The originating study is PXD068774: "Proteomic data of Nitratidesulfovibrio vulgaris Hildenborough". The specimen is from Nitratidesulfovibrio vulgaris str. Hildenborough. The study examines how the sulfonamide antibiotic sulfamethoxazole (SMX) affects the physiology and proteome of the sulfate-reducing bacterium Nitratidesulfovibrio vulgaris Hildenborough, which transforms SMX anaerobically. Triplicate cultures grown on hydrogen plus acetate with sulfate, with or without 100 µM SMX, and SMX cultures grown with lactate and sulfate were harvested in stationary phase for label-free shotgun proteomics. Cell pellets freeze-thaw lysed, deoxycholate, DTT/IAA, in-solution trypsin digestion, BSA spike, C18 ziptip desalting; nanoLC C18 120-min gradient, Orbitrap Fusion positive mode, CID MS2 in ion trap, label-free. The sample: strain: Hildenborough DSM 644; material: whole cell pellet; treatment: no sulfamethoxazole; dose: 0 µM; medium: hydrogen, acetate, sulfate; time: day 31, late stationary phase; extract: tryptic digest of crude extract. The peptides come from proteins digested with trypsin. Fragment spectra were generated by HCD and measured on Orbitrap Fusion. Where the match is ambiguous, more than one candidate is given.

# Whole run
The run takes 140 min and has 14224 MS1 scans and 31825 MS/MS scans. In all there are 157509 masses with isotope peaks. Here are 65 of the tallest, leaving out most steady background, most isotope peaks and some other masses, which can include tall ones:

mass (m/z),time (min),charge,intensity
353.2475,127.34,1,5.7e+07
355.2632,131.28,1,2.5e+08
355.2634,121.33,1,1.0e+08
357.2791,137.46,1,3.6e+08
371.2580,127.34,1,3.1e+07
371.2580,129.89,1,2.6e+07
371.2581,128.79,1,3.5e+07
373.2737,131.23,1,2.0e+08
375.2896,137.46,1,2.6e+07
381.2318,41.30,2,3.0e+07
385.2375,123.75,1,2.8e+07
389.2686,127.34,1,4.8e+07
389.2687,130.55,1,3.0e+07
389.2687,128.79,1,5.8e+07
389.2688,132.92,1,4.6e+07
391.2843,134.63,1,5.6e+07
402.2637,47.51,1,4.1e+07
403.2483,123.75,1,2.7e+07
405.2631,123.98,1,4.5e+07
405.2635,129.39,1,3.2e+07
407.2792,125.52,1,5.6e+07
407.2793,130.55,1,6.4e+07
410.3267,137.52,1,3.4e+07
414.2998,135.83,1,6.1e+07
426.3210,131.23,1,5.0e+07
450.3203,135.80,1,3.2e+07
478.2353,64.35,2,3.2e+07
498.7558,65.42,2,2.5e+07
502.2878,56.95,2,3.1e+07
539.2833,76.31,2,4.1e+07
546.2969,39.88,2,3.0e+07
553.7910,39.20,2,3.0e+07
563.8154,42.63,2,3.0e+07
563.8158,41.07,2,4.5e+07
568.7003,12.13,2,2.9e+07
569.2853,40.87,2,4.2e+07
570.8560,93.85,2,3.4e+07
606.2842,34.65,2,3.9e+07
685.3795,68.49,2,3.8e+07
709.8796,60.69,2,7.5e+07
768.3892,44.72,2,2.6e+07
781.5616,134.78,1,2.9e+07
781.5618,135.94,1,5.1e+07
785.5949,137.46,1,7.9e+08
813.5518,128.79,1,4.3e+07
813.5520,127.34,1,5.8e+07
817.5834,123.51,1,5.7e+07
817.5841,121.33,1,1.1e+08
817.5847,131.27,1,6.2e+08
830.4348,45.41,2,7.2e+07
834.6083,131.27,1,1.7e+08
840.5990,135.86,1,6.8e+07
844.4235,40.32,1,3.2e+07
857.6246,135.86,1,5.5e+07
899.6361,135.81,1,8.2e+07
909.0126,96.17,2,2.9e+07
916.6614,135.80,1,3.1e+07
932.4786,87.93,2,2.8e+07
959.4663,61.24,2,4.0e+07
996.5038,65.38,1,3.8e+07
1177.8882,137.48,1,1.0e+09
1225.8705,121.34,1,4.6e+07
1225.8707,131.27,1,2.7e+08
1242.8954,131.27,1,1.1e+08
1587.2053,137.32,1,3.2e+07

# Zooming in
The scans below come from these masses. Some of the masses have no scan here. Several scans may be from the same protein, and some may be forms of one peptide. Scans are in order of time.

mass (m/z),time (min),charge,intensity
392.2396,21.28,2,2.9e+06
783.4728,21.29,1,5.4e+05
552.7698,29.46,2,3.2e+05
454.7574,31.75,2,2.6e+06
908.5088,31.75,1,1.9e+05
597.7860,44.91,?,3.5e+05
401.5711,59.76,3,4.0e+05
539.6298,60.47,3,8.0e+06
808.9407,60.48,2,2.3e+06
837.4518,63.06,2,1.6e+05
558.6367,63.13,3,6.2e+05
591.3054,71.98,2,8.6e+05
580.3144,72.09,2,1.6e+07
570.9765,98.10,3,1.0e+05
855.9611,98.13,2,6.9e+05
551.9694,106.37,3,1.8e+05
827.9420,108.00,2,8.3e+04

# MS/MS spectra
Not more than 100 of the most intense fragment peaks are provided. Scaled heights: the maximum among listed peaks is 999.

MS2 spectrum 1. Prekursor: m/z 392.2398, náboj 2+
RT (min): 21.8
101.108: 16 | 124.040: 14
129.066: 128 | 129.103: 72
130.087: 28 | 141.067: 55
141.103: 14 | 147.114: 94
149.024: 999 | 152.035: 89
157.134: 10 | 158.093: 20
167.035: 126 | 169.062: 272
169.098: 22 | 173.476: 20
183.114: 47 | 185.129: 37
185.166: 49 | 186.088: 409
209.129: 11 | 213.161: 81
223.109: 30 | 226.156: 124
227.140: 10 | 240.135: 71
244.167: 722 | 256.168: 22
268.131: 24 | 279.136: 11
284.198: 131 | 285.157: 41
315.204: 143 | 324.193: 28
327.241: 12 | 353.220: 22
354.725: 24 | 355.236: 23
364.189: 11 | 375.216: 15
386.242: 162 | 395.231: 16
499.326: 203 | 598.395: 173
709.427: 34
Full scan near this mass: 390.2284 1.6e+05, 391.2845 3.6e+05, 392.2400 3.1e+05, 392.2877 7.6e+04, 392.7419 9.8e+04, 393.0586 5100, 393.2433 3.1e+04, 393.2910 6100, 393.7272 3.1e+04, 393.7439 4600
Peak identities: 147.114 = y1 +K, 244.167 = y2 +P, 315.204 = y3 +A, 386.242 = y4 +A, 499.326 = y5 +L, 598.395 = y6 +V, 186.088 = b2 +GQ, 285.157 = b3 +V, 129.103 = y1-18, 130.087 = y1-17, 226.156 = y2-18, 227.140 = y2-17, 709.427 = y7-17, 169.062 = b2-17, 268.131 = b3-17, 158.093 = a2, 141.103 = int(AP-28), 157.134 = int(LA-28), 169.098 = int(AP), 185.129 = int(LA), 185.166 = int(VL-28), 213.161 = int(VL), 240.135 = int(AAP), 256.168 = int(LAA), 284.198 = int(VLA), 353.220 = int(LAAP), 355.236 = int(VLAA), 101.108 = immonium K
Peptide call: GQVLAAPK [0.99]

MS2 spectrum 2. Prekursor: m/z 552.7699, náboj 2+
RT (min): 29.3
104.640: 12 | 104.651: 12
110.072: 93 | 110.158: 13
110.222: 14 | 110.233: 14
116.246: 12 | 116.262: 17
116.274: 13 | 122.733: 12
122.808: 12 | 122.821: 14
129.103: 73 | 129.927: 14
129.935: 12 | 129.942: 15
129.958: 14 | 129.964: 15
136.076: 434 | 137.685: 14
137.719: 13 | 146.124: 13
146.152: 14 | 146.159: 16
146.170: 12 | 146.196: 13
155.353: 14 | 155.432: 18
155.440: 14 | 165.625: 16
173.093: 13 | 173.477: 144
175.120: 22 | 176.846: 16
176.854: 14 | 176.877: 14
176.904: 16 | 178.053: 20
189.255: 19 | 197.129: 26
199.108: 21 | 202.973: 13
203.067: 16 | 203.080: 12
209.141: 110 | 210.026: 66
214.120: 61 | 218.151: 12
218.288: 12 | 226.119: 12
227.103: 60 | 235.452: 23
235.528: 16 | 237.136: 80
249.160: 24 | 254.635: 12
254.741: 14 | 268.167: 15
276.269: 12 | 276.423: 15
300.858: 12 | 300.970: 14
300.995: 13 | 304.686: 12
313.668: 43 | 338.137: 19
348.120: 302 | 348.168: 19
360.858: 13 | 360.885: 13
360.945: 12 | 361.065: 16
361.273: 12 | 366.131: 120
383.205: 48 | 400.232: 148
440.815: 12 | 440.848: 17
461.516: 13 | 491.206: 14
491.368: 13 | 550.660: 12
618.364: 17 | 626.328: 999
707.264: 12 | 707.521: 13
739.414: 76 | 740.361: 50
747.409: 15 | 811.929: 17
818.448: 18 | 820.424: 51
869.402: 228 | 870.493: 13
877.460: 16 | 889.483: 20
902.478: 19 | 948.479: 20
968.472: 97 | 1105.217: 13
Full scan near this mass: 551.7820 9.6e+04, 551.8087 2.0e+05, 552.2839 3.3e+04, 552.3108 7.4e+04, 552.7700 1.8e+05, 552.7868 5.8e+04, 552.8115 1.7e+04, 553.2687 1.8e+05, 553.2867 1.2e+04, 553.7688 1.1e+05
Peak identities: 175.120 = y1 +R, 400.232 = y3 +PQ, 626.328 = y5 +PE, 313.668 = y5^2, 739.414 = y6 +I, 902.478 = y7 +Y, 203.067 = b2 +DS, 366.131 = b3 +Y, 383.205 = y3-17, 348.120 = b3-18, 338.137 = a3, 199.108 = int(PE-28), 226.119 = int(PQ), 227.103 = int(PE), 136.076 = immonium Y
Peptide call: DSYIPEPQR [0.95]

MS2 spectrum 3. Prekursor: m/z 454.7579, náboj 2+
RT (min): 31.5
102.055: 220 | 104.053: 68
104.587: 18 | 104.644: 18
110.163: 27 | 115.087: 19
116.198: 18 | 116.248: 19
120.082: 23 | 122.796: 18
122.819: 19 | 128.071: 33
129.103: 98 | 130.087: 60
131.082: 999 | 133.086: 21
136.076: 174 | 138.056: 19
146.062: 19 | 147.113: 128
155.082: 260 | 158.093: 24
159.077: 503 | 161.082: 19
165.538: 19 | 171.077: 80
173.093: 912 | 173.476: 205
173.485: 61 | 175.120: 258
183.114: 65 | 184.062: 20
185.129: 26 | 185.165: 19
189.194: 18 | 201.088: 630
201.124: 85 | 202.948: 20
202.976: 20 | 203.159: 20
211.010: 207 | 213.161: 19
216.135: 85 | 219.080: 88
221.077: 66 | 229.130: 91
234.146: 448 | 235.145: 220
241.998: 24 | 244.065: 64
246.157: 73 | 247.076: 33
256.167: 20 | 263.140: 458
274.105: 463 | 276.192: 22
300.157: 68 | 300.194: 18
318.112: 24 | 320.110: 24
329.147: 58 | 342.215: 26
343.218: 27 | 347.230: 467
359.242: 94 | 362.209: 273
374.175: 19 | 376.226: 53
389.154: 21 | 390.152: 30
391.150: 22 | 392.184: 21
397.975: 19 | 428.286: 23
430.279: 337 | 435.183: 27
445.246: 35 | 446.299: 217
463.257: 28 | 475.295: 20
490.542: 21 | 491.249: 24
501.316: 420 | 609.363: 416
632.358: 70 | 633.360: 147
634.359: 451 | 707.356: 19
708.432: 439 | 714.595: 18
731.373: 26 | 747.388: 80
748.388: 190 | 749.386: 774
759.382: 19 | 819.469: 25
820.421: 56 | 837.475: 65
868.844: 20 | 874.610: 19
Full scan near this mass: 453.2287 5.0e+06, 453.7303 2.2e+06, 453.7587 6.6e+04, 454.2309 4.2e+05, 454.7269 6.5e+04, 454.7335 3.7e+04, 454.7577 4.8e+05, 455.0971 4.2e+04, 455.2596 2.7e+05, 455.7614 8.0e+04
Peak identities: 147.113 = y1 +K, 234.146 = y2 +S, 347.230 = y3 +L, 446.299 = y4 +V, 609.363 = y5 +Y, 708.432 = y6 +V, 837.475 = y7 +E, 201.088 = b2 +AE, 300.157 = b3 +V, 129.103 = y1-18, 130.087 = y1-17, 216.135 = y2-18, 428.286 = y4-18, 819.469 = y7-18, 173.093 = a2, 300.194 = int(VLS), 362.209 = int(VYV), 374.175 = int(EVY-18), 376.226 = int(YVL), 392.184 = int(EVY), 463.257 = int(YVLS), 475.295 = int(VYVL), 491.249 = int(EVYV), 102.055 = immonium E, 136.076 = immonium Y
Peptide call: AEVYVLSK [0.99]
Likely interfering peptide: SADMAALAR, charge 2, m/z 453.23; its peaks: 159.077 = b2, 175.120 = y1, 246.157 = y2, 274.105 = b3, 359.242 = y3, 430.279 = y4, 501.316 = y5, 632.358 = y6, 747.388 = y7

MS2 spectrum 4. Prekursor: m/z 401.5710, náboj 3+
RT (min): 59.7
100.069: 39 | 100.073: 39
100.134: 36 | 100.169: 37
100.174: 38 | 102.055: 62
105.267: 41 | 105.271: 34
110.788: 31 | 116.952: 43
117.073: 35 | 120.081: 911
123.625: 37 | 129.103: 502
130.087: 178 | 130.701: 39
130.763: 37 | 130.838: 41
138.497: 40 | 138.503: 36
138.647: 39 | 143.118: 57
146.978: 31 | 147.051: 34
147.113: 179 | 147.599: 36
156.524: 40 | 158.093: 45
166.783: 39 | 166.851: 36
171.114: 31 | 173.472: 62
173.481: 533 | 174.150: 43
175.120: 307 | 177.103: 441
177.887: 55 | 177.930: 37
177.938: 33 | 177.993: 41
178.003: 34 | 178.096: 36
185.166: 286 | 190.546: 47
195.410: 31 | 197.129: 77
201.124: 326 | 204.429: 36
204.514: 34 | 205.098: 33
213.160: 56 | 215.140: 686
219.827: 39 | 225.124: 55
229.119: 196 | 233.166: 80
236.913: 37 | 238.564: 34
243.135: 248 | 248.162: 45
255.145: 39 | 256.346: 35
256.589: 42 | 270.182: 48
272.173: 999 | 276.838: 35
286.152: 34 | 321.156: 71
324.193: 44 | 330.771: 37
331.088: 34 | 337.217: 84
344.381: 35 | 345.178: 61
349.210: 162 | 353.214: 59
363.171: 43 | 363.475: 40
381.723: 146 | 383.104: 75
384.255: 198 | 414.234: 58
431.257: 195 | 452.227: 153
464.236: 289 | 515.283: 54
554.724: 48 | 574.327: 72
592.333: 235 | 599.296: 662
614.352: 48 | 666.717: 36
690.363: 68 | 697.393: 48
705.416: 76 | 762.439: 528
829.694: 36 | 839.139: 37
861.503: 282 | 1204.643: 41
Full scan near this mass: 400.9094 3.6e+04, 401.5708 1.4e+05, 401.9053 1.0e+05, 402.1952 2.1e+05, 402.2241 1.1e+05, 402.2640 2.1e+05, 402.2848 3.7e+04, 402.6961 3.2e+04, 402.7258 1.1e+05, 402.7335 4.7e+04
Peak identities: 147.113 = y1 +K, 248.162 = y2 +T, 349.210 = y3 +T, 464.236 = y4 +D, 592.333 = y5 +K, 705.416 = y6 +I, 353.214 = y6^2, 762.439 = y7 +G, 381.723 = y7^2, 861.503 = y8 +V, 431.257 = y8^2, 229.119 = b2 +VE, 129.103 = y1-18, 130.087 = y1-17, 574.327 = y5-18, 324.193 = b3-18, 201.124 = a2, 270.182 = int(IVG), 345.178 = int(KDT), 414.234 = int(GIKD), 102.055 = immonium E
Peptide call: VEIVGIKDTTK [0.99]

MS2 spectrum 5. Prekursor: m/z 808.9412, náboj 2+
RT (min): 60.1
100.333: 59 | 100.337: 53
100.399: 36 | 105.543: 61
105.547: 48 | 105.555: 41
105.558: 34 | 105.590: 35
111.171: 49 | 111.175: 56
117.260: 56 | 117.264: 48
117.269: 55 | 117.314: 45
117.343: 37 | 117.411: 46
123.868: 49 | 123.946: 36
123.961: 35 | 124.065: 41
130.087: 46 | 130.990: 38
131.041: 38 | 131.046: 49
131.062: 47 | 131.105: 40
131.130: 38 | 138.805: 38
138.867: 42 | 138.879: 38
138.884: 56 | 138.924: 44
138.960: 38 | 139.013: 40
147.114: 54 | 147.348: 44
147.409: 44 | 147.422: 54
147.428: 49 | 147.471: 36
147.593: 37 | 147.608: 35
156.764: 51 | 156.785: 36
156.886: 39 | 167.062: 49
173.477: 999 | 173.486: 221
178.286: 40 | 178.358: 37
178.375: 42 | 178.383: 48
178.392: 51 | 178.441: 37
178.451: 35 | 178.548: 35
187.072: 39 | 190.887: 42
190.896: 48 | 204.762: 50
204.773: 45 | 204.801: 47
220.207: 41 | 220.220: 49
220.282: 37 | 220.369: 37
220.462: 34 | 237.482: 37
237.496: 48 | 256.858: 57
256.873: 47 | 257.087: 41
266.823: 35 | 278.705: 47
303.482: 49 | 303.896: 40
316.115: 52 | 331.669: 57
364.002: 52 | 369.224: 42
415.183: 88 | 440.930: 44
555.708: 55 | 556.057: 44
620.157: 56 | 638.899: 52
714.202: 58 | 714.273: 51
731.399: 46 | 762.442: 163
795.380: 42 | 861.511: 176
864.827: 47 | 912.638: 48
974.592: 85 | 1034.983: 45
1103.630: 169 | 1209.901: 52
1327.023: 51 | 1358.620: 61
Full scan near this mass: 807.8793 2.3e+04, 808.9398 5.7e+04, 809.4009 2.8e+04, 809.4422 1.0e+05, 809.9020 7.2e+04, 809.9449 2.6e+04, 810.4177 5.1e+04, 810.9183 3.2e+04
Against scan 4, the neutral mass is about 414.18 Da heavier. Recurring here: scan 4's y1, y7 and y8.
Peak identities: 147.114 = y1 +K, 762.442 = y7, 861.511 = y8 +V, 974.592 = y9 +I, 1103.630 = y10 +E, 415.183 = b4, 130.087 = y1-17
Peptide call: VGEEVEIVGIKDTTK [0.90]

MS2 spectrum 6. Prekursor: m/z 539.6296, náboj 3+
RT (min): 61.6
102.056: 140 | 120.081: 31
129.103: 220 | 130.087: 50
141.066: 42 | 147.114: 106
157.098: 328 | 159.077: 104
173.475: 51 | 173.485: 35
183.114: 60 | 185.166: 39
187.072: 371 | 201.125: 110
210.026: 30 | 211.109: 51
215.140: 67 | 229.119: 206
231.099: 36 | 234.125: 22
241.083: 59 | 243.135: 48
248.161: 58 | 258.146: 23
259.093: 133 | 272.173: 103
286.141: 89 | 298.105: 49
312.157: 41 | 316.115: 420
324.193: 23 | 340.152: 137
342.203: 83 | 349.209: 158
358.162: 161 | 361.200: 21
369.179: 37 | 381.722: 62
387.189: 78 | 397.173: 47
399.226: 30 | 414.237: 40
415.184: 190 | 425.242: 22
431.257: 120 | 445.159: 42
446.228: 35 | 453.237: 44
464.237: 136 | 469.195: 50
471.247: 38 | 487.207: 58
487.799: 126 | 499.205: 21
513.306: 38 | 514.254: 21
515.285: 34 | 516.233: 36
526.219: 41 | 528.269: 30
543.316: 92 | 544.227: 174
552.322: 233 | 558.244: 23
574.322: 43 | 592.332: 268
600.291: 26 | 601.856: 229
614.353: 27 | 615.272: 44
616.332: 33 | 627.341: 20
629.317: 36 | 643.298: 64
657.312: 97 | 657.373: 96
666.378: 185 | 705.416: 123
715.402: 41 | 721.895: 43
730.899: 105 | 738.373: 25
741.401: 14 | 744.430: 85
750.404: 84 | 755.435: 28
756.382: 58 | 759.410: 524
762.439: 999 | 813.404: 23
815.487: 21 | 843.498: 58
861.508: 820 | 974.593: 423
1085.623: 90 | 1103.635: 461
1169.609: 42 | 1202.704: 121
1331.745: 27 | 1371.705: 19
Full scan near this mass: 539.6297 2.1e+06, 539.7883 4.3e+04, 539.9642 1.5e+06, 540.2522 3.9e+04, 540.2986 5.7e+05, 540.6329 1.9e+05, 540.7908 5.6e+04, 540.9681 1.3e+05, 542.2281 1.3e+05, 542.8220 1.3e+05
The same neutral mass as scan 5, at another charge, but 2 min later. Shared peaks include that scan's b4, y1, y7, y8, y9 and y10.
Peak identities: 147.114 = y1 +K, 248.161 = y2 +T, 349.209 = y3 +T, 464.237 = y4 +D, 592.332 = y5 +K, 705.416 = y6 +I, 762.439 = y7 +G, 381.722 = y7^2, 861.508 = y8 +V, 431.257 = y8^2, 974.593 = y9 +I, 487.799 = y9^2, 1103.635 = y10 +E, 552.322 = y10^2, 1202.704 = y11 +V, 601.856 = y11^2, 1331.745 = y12 +E, 666.378 = y12^2, 730.899 = y13^2 +E, 759.410 = y14^2 +G, 157.098 = b2 +VG, 286.141 = b3 +E, 415.184 = b4 +E, 514.254 = b5 +V, 643.298 = b6 +E, 756.382 = b7 +I, 130.087 = y1-17, 446.228 = y4-18, 574.322 = y5-18, 744.430 = y7-18, 843.498 = y8-18, 1085.623 = y10-18, 543.316 = y10-18^2, 657.373 = y12-18^2, 721.895 = y13-18^2, 750.404 = y14-18^2, 397.173 = b4-18, 738.373 = b7-18, 129.103 = a2, 258.146 = a3, 387.189 = a4, 159.077 = int(GE-28), 187.072 = int(GE), 201.125 = int(EV-28), 211.109 = int(EV-18), 215.140 = int(EI-28), 229.119 = int(EV), 231.099 = int(EE-28), 241.083 = int(EE-18), 243.135 = int(EI), 259.093 = int(EE), 298.105 = int(GEE-18), 316.115 = int(GEE), 324.193 = int(VEI-18), 340.152 = int(EEV-18), 342.203 = int(VEI), 358.162 = int(EEV), 399.226 = int(EIVG), 414.237 = int(GIKD), 471.247 = int(EVEI), 487.207 = int(EEVE), 102.056 = immonium E
Peptide call: VGEEVEIVGIKDTTK [0.99]

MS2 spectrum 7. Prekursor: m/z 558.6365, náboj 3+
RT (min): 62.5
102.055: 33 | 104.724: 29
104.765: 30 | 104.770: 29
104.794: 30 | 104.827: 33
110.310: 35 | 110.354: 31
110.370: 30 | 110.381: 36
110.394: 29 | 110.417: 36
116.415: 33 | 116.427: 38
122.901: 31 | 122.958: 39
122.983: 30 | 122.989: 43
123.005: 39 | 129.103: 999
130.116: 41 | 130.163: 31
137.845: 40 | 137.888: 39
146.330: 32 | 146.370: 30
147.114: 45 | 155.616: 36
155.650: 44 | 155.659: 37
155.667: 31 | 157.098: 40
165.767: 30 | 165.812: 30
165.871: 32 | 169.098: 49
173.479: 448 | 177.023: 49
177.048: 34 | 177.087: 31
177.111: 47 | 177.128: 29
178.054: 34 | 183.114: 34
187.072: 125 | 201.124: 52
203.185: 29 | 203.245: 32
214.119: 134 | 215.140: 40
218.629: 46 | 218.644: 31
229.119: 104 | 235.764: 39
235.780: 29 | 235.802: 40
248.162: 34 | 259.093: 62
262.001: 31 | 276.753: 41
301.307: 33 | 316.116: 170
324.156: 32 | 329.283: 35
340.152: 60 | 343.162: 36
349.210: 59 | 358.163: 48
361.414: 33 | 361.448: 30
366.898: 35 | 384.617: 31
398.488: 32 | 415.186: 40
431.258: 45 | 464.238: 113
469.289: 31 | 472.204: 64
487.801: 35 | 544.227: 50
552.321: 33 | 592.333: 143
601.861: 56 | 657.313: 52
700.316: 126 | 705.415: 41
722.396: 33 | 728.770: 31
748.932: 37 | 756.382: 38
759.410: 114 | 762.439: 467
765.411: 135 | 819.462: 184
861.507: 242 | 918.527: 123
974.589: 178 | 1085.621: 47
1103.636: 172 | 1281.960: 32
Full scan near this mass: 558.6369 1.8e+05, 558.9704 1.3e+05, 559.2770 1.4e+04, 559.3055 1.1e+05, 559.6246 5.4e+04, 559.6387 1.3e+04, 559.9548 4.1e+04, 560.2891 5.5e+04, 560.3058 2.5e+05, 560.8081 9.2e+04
Compared with scan 5, the neutral mass is about 57.02 Da heavier. The peaks in common include scan 5's y1, y7, y8, y9 and y10. Moved by the same mass: that scan's b4 to 472.204.
Peak identities: 147.114 = y1 +K, 248.162 = y2 +T, 349.210 = y3 +T, 464.238 = y4 +D, 592.333 = y5 +K, 705.415 = y6 +I, 762.439 = y7 +G, 861.507 = y8 +V, 431.258 = y8^2, 974.589 = y9 +I, 487.801 = y9^2, 1103.636 = y10 +E, 552.321 = y10^2, 601.861 = y11^2 +V, 759.410 = y14^2 +GEE, 157.098 = b1 +[+57.0215]-V, 214.119 = b2 +G, 343.162 = b3 +E, 472.204 = b4 +E, 700.316 = b6 +VE, 1085.621 = y10-18, 129.103 = a1, 187.072 = int(GE), 201.124 = int(EV-28), 229.119 = int(EV), 259.093 = int(EE), 316.116 = int(GEE), 340.152 = int(EEV-18), 358.163 = int(EEV), 415.186 = int(GEEV), 102.055 = immonium E
Peptide call: [+57.0215]-VGEEVEIVGIKDTTK [0.90]

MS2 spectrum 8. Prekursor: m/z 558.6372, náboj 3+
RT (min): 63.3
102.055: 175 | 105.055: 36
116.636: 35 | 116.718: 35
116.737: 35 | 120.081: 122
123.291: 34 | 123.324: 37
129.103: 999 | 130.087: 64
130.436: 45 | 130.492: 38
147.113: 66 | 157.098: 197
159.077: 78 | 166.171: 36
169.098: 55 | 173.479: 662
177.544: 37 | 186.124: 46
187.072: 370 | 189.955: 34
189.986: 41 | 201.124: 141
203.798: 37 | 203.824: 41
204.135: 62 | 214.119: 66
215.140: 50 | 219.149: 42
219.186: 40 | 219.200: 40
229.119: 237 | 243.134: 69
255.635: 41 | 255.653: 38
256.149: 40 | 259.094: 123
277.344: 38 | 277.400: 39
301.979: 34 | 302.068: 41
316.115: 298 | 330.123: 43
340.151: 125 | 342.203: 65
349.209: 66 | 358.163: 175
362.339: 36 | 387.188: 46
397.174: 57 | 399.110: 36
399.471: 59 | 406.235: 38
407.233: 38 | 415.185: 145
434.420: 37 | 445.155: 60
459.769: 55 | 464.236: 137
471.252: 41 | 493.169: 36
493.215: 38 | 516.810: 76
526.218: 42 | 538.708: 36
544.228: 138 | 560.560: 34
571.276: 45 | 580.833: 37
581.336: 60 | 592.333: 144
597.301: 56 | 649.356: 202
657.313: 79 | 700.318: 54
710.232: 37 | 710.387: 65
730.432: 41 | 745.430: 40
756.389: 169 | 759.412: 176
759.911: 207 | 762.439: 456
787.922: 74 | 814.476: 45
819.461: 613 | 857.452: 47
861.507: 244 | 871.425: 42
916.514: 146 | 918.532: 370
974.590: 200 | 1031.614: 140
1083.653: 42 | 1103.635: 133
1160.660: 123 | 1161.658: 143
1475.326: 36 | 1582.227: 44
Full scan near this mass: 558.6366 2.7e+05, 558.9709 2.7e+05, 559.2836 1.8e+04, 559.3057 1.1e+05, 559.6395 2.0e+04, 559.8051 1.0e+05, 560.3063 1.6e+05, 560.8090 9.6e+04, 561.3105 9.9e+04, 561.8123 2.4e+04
Same precursor as scan 7. A modification may sit on another residue here, which would move the fragments between the two sites. Shared peaks include scan 7's y1, y3 and y4.
Peak identities: 147.113 = y1 +K, 349.209 = y3 +TT, 464.236 = y4 +D, 649.356 = y5 +K[+57.0215], 762.439 = y6 +I, 819.461 = y7 +G, 918.532 = y8 +V, 459.769 = y8^2, 1031.614 = y9 +I, 1160.660 = y10 +E, 580.833 = y10^2, 759.412 = y13^2 +EEV, 787.922 = y14^2 +G, 157.098 = b2 +VG, 415.185 = b4 +EE, 756.389 = b7 +VEI, 130.087 = y1-17, 397.174 = b4-18, 129.103 = a2, 387.188 = a4, 316.115 = int(GEE), 340.151 = int(EEV-18), 342.203 = int(VEI), 358.163 = int(EEV), 102.055 = immonium E, 759.911 = y13^2+i, 1161.658 = y10+i
Peptide call: VGEEVEIVGIK[+57.0215]DTTK [0.70]

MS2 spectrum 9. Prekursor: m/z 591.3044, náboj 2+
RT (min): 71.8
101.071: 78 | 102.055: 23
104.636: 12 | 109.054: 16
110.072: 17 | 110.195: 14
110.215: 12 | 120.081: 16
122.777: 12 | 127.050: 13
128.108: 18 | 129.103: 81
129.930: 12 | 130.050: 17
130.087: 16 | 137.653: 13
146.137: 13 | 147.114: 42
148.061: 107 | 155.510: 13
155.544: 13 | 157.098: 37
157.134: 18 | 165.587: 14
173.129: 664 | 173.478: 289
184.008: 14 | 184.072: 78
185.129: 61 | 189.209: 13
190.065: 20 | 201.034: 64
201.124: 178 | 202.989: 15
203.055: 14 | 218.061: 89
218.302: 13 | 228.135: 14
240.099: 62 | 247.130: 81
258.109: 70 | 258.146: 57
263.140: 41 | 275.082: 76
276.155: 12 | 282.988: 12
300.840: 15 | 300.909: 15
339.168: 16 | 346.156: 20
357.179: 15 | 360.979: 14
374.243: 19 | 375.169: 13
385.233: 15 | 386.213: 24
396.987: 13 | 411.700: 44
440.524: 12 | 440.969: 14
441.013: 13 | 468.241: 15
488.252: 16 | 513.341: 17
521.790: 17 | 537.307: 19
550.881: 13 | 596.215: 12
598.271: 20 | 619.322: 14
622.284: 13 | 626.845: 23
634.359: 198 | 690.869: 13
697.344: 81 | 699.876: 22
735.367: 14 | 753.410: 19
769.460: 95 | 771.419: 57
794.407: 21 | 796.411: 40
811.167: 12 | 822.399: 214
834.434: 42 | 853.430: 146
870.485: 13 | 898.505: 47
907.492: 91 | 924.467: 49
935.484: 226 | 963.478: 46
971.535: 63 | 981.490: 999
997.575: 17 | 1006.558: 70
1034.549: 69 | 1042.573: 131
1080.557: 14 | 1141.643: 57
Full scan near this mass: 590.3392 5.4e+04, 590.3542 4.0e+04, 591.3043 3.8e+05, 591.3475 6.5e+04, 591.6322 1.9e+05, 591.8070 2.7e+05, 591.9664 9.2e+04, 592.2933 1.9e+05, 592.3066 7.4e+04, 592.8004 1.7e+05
Peak identities: 148.061 = y1 +E, 247.130 = y2 +V, 598.271 = y5 +SE[+21.9819]I, 697.344 = y6 +V, 796.411 = y7 +V, 853.430 = y8 +G, 924.467 = y9 +A, 981.490 = y10 +G, 1080.557 = y11 +V, 201.124 = b2 +TV, 258.146 = b3 +G, 822.399 = b9, 935.484 = b10 +I, 1034.549 = b11 +V, 130.050 = y1-18, 963.478 = y10-18, 173.129 = a2, 794.407 = a9, 907.492 = a10, 1006.558 = a11, 129.103 = int(VG-28), 157.098 = int(VG), 228.135 = int(VGA), 102.055 = immonium E
Peptide call: TVGAGVVSEIVE + a sodium ion in place of a proton (+21.982 Da) (site open) [0.90]

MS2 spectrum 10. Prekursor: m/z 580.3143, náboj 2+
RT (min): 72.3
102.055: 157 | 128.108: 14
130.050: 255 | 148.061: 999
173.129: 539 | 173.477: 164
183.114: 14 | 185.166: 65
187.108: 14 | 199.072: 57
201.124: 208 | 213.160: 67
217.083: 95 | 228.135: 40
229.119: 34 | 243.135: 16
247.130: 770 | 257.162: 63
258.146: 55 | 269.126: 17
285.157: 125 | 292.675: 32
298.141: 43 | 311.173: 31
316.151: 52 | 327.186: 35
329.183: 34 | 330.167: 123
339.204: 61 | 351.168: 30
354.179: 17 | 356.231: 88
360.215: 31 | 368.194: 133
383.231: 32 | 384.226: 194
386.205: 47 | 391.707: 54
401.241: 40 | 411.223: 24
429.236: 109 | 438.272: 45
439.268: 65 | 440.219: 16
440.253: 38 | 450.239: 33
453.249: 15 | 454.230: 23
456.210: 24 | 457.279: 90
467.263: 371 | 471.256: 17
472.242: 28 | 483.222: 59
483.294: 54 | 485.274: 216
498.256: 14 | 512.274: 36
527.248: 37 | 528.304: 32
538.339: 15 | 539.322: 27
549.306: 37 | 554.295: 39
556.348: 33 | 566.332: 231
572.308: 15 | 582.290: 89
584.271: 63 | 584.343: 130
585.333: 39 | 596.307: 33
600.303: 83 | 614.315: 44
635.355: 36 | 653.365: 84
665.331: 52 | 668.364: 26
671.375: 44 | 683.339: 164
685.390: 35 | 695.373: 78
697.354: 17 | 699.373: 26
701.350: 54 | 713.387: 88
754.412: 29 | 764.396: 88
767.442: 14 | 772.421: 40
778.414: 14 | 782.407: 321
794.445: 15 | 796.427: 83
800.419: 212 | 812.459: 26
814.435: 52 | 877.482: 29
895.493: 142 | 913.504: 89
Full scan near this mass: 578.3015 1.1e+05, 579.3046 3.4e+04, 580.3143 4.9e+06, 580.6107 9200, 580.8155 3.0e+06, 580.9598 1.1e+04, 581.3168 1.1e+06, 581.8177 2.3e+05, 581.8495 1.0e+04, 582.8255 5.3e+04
Compared with scan 9, the neutral mass is about 21.98 Da lighter. Recurring here: scan 9's b2, b3, y1 and y2. Moved by the same mass: that scan's b9 to 800.419, b10 to 913.504.
Peak identities: 148.061 = y1 +E, 247.130 = y2 +V, 360.215 = y3 +I, 201.124 = b2 +TV, 258.146 = b3 +G, 329.183 = b4 +A, 386.205 = b5 +G, 485.274 = b6 +V, 584.343 = b7 +V, 671.375 = b8 +S, 800.419 = b9 +E, 913.504 = b10 +I, 130.050 = y1-18, 229.119 = y2-18, 183.114 = b2-18, 311.173 = b4-18, 368.194 = b5-18, 467.263 = b6-18, 566.332 = b7-18, 653.365 = b8-18, 782.407 = b9-18, 895.493 = b10-18, 173.129 = a2, 457.279 = a6, 556.348 = a7, 772.421 = a9, 185.166 = int(IV-28), 187.108 = int(VS), 199.072 = int(SE-18), 213.160 = int(IV), 217.083 = int(SE), 228.135 = int(VGA), 243.135 = int(EI), 285.157 = int(VGAG), 298.141 = int(VSE-18), 316.151 = int(VSE), 330.167 = int(SEI), 429.236 = int(VSEI), 102.055 = immonium E
Peptide call: TVGAGVVSEIVE [0.99]

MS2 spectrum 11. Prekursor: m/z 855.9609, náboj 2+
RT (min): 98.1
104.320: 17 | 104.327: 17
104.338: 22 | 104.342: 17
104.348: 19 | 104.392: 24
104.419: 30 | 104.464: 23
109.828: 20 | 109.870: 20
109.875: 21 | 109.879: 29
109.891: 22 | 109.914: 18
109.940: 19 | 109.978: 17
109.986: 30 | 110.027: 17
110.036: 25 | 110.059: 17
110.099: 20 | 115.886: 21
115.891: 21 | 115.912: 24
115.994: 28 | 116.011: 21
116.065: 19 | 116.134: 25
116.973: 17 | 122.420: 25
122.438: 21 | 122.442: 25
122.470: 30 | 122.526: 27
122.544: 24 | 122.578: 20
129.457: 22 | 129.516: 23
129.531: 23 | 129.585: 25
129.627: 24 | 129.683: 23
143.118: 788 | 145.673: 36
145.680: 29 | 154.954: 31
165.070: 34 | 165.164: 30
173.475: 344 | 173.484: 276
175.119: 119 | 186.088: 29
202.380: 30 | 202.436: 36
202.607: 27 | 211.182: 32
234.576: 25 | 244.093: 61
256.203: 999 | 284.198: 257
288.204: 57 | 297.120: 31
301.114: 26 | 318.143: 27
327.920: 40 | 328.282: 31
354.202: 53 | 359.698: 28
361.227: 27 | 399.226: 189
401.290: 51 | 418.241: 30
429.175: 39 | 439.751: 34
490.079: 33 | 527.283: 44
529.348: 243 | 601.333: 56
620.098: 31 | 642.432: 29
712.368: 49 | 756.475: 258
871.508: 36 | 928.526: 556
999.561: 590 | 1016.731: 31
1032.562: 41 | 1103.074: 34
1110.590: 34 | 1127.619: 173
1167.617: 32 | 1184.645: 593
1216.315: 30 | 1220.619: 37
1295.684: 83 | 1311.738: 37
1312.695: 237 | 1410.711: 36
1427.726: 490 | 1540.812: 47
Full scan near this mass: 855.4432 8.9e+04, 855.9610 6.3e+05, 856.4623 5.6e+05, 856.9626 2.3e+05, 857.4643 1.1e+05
Peak identities: 175.119 = y1 +R, 288.204 = y2 +L, 401.290 = y3 +L, 529.348 = y5 +GA, 642.432 = y6 +I, 756.475 = y7 +N, 871.508 = y8 +D, 928.526 = y9 +G, 999.561 = y10 +A, 1127.619 = y11 +Q, 1184.645 = y12 +G, 1312.695 = y13 +Q, 1427.726 = y14 +D, 1540.812 = y15 +L, 284.198 = b2 +[+57.0215]-LL, 399.226 = b3 +D, 527.283 = b4 +Q, 712.368 = b6 +GQ, 1110.590 = y11-17, 1167.617 = y12-17, 1295.684 = y13-17, 1410.711 = y14-17, 143.118 = a1, 256.203 = a2, 186.088 = int(QG), 244.093 = int(DQ), 301.114 = int(DQG), 429.175 = int(DQGQ)
Peptide call: [+57.0215]-LLDQGQAGDNIGALLR [0.85]

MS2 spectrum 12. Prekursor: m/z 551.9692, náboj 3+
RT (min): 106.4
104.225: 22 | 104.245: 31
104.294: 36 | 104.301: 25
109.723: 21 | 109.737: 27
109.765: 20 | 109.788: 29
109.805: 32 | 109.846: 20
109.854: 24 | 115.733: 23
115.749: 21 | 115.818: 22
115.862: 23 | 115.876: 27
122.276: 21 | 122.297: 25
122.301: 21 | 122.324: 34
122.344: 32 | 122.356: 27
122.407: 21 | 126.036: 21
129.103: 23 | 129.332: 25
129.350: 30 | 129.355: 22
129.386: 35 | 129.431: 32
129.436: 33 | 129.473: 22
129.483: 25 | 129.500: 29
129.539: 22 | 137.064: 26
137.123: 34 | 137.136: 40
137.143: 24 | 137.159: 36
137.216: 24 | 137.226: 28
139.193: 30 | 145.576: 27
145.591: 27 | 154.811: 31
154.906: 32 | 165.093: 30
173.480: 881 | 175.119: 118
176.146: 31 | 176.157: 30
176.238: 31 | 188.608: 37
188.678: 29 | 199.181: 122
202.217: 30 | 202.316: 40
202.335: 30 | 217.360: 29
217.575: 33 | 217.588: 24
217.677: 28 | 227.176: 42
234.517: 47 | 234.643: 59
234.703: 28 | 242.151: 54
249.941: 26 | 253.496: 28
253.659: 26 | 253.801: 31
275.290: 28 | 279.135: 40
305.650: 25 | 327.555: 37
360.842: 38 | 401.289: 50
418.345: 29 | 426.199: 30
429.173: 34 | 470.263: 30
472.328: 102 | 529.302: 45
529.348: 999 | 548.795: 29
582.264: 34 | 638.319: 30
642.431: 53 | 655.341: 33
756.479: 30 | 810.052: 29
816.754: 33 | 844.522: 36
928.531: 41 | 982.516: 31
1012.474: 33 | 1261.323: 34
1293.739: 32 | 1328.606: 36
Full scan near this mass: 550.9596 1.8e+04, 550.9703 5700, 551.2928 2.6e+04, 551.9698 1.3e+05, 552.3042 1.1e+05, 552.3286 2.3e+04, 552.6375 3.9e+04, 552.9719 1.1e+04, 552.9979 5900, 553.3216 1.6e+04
Compared with scan 11, the neutral mass is about 57.02 Da lighter. The peaks in common include that scan's y1, y3, y5, y6, y7 and y9. Moved by the same mass: that scan's b2 to 227.176, b4 to 470.263, b6 to 655.341.
Peak identities: 175.119 = y1 +R, 401.289 = y3 +LL, 472.328 = y4 +A, 529.348 = y5 +G, 642.431 = y6 +I, 756.479 = y7 +N, 928.531 = y9 +GD, 227.176 = b2 +LL, 470.263 = b4 +DQ, 655.341 = b6 +GQ, 1012.474 = b10, 638.319 = b6-17, 199.181 = a2, 242.151 = int(IGA), 429.173 = int(DQGQ)
Peptide call: LLDQGQAGDNIGALLR [0.99]

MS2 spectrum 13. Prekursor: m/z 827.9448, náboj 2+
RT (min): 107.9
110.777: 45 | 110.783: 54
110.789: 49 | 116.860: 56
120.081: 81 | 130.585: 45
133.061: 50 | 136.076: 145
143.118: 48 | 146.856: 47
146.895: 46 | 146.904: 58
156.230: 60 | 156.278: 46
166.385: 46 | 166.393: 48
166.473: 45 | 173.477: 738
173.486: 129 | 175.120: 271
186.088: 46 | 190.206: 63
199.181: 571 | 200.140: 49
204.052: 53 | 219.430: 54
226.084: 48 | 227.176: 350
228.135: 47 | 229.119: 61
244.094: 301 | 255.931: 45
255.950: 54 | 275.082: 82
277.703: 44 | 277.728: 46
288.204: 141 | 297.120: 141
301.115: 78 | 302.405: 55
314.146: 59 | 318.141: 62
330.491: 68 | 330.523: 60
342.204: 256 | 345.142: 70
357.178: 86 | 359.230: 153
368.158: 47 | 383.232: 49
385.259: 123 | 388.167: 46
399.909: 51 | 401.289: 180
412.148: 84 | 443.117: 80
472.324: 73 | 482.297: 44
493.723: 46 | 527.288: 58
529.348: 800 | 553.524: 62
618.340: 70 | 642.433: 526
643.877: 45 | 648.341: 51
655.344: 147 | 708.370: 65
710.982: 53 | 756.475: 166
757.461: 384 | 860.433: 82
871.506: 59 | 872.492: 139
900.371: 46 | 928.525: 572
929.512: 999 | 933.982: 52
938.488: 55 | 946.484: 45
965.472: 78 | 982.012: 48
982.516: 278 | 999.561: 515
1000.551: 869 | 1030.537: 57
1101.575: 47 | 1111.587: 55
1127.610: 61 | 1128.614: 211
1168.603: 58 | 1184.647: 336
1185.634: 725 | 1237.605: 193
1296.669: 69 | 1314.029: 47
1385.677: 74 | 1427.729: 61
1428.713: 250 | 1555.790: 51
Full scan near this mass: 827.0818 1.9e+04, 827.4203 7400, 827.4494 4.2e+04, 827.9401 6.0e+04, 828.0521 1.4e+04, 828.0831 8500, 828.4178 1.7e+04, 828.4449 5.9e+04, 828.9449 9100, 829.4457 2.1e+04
Compared with scan 12, this peptide measures about 0.99 Da heavier. The peaks in common include scan 12's b2, b6, y1, y3, y4, y5 and y6. Shifted by that mass: scan 12's y7 to 757.461, y9 to 929.512.
Peak identities: 175.120 = y1 +R, 288.204 = y2 +L, 401.289 = y3 +L, 472.324 = y4 +A, 529.348 = y5 +G, 642.433 = y6 +I, 757.461 = y7 +N[+0.9840], 872.492 = y8 +D, 929.512 = y9 +G, 1000.551 = y10 +A, 1128.614 = y11 +Q, 1185.634 = y12 +G, 1428.713 = y14 +DQ, 227.176 = b2 +LL, 342.204 = b3 +D, 527.288 = b5 +QG, 655.344 = b6 +Q, 1111.587 = y11-17, 1168.603 = y12-17, 1296.669 = y13-17, 648.341 = y13-18^2, 708.370 = b7-18, 199.181 = a2, 186.088 = int(QG), 229.119 = int(LD), 244.094 = int(DQ), 301.115 = int(DQG), 314.146 = int(QGQ), 357.178 = int(LDQ)
Peptide call: LLDQGQAGDN[+0.9840]IGALLR [0.98]

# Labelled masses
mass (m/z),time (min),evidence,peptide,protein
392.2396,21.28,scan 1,GQVLAAPK,tuf
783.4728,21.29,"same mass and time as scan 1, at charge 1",GQVLAAPK,tuf
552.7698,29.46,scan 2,DSYIPEPQR,tuf
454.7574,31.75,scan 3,AEVYVLSK,tuf
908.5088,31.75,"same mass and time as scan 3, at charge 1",AEVYVLSK,tuf
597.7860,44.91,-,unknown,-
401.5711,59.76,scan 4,VEIVGIKDTTK,tuf
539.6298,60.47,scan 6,VGEEVEIVGIKDTTK,tuf
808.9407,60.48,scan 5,VGEEVEIVGIKDTTK,tuf
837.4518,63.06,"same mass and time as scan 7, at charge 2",[+57.0215]-VGEEVEIVGIKDTTK,tuf
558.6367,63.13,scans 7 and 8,[+57.0215]-VGEEVEIVGIKDTTK,tuf
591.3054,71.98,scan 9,TVGAGVVSEIVE with a sodium ion in place of a proton (+21.982 Da); the site is not settled,tuf
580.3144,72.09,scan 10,TVGAGVVSEIVE,tuf
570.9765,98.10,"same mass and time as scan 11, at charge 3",[+57.0215]-LLDQGQAGDNIGALLR,tuf
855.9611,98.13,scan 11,[+57.0215]-LLDQGQAGDNIGALLR,tuf
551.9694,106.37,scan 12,LLDQGQAGDNIGALLR,tuf
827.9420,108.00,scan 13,LLDQGQAGDN[+0.9840]IGALLR,tuf

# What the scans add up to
- Scans 1, 2, 3, 4, 5, 6, 7, 9, 10, 11, 12 and 13: 7 peptides of Elongation factor Tu (tuf, Q727D5). These scans cover residues 200-208, 242-256, 268-283, 293-300, 310-317 and 386-397 of its 397 residues. Scan 8 may belong here too.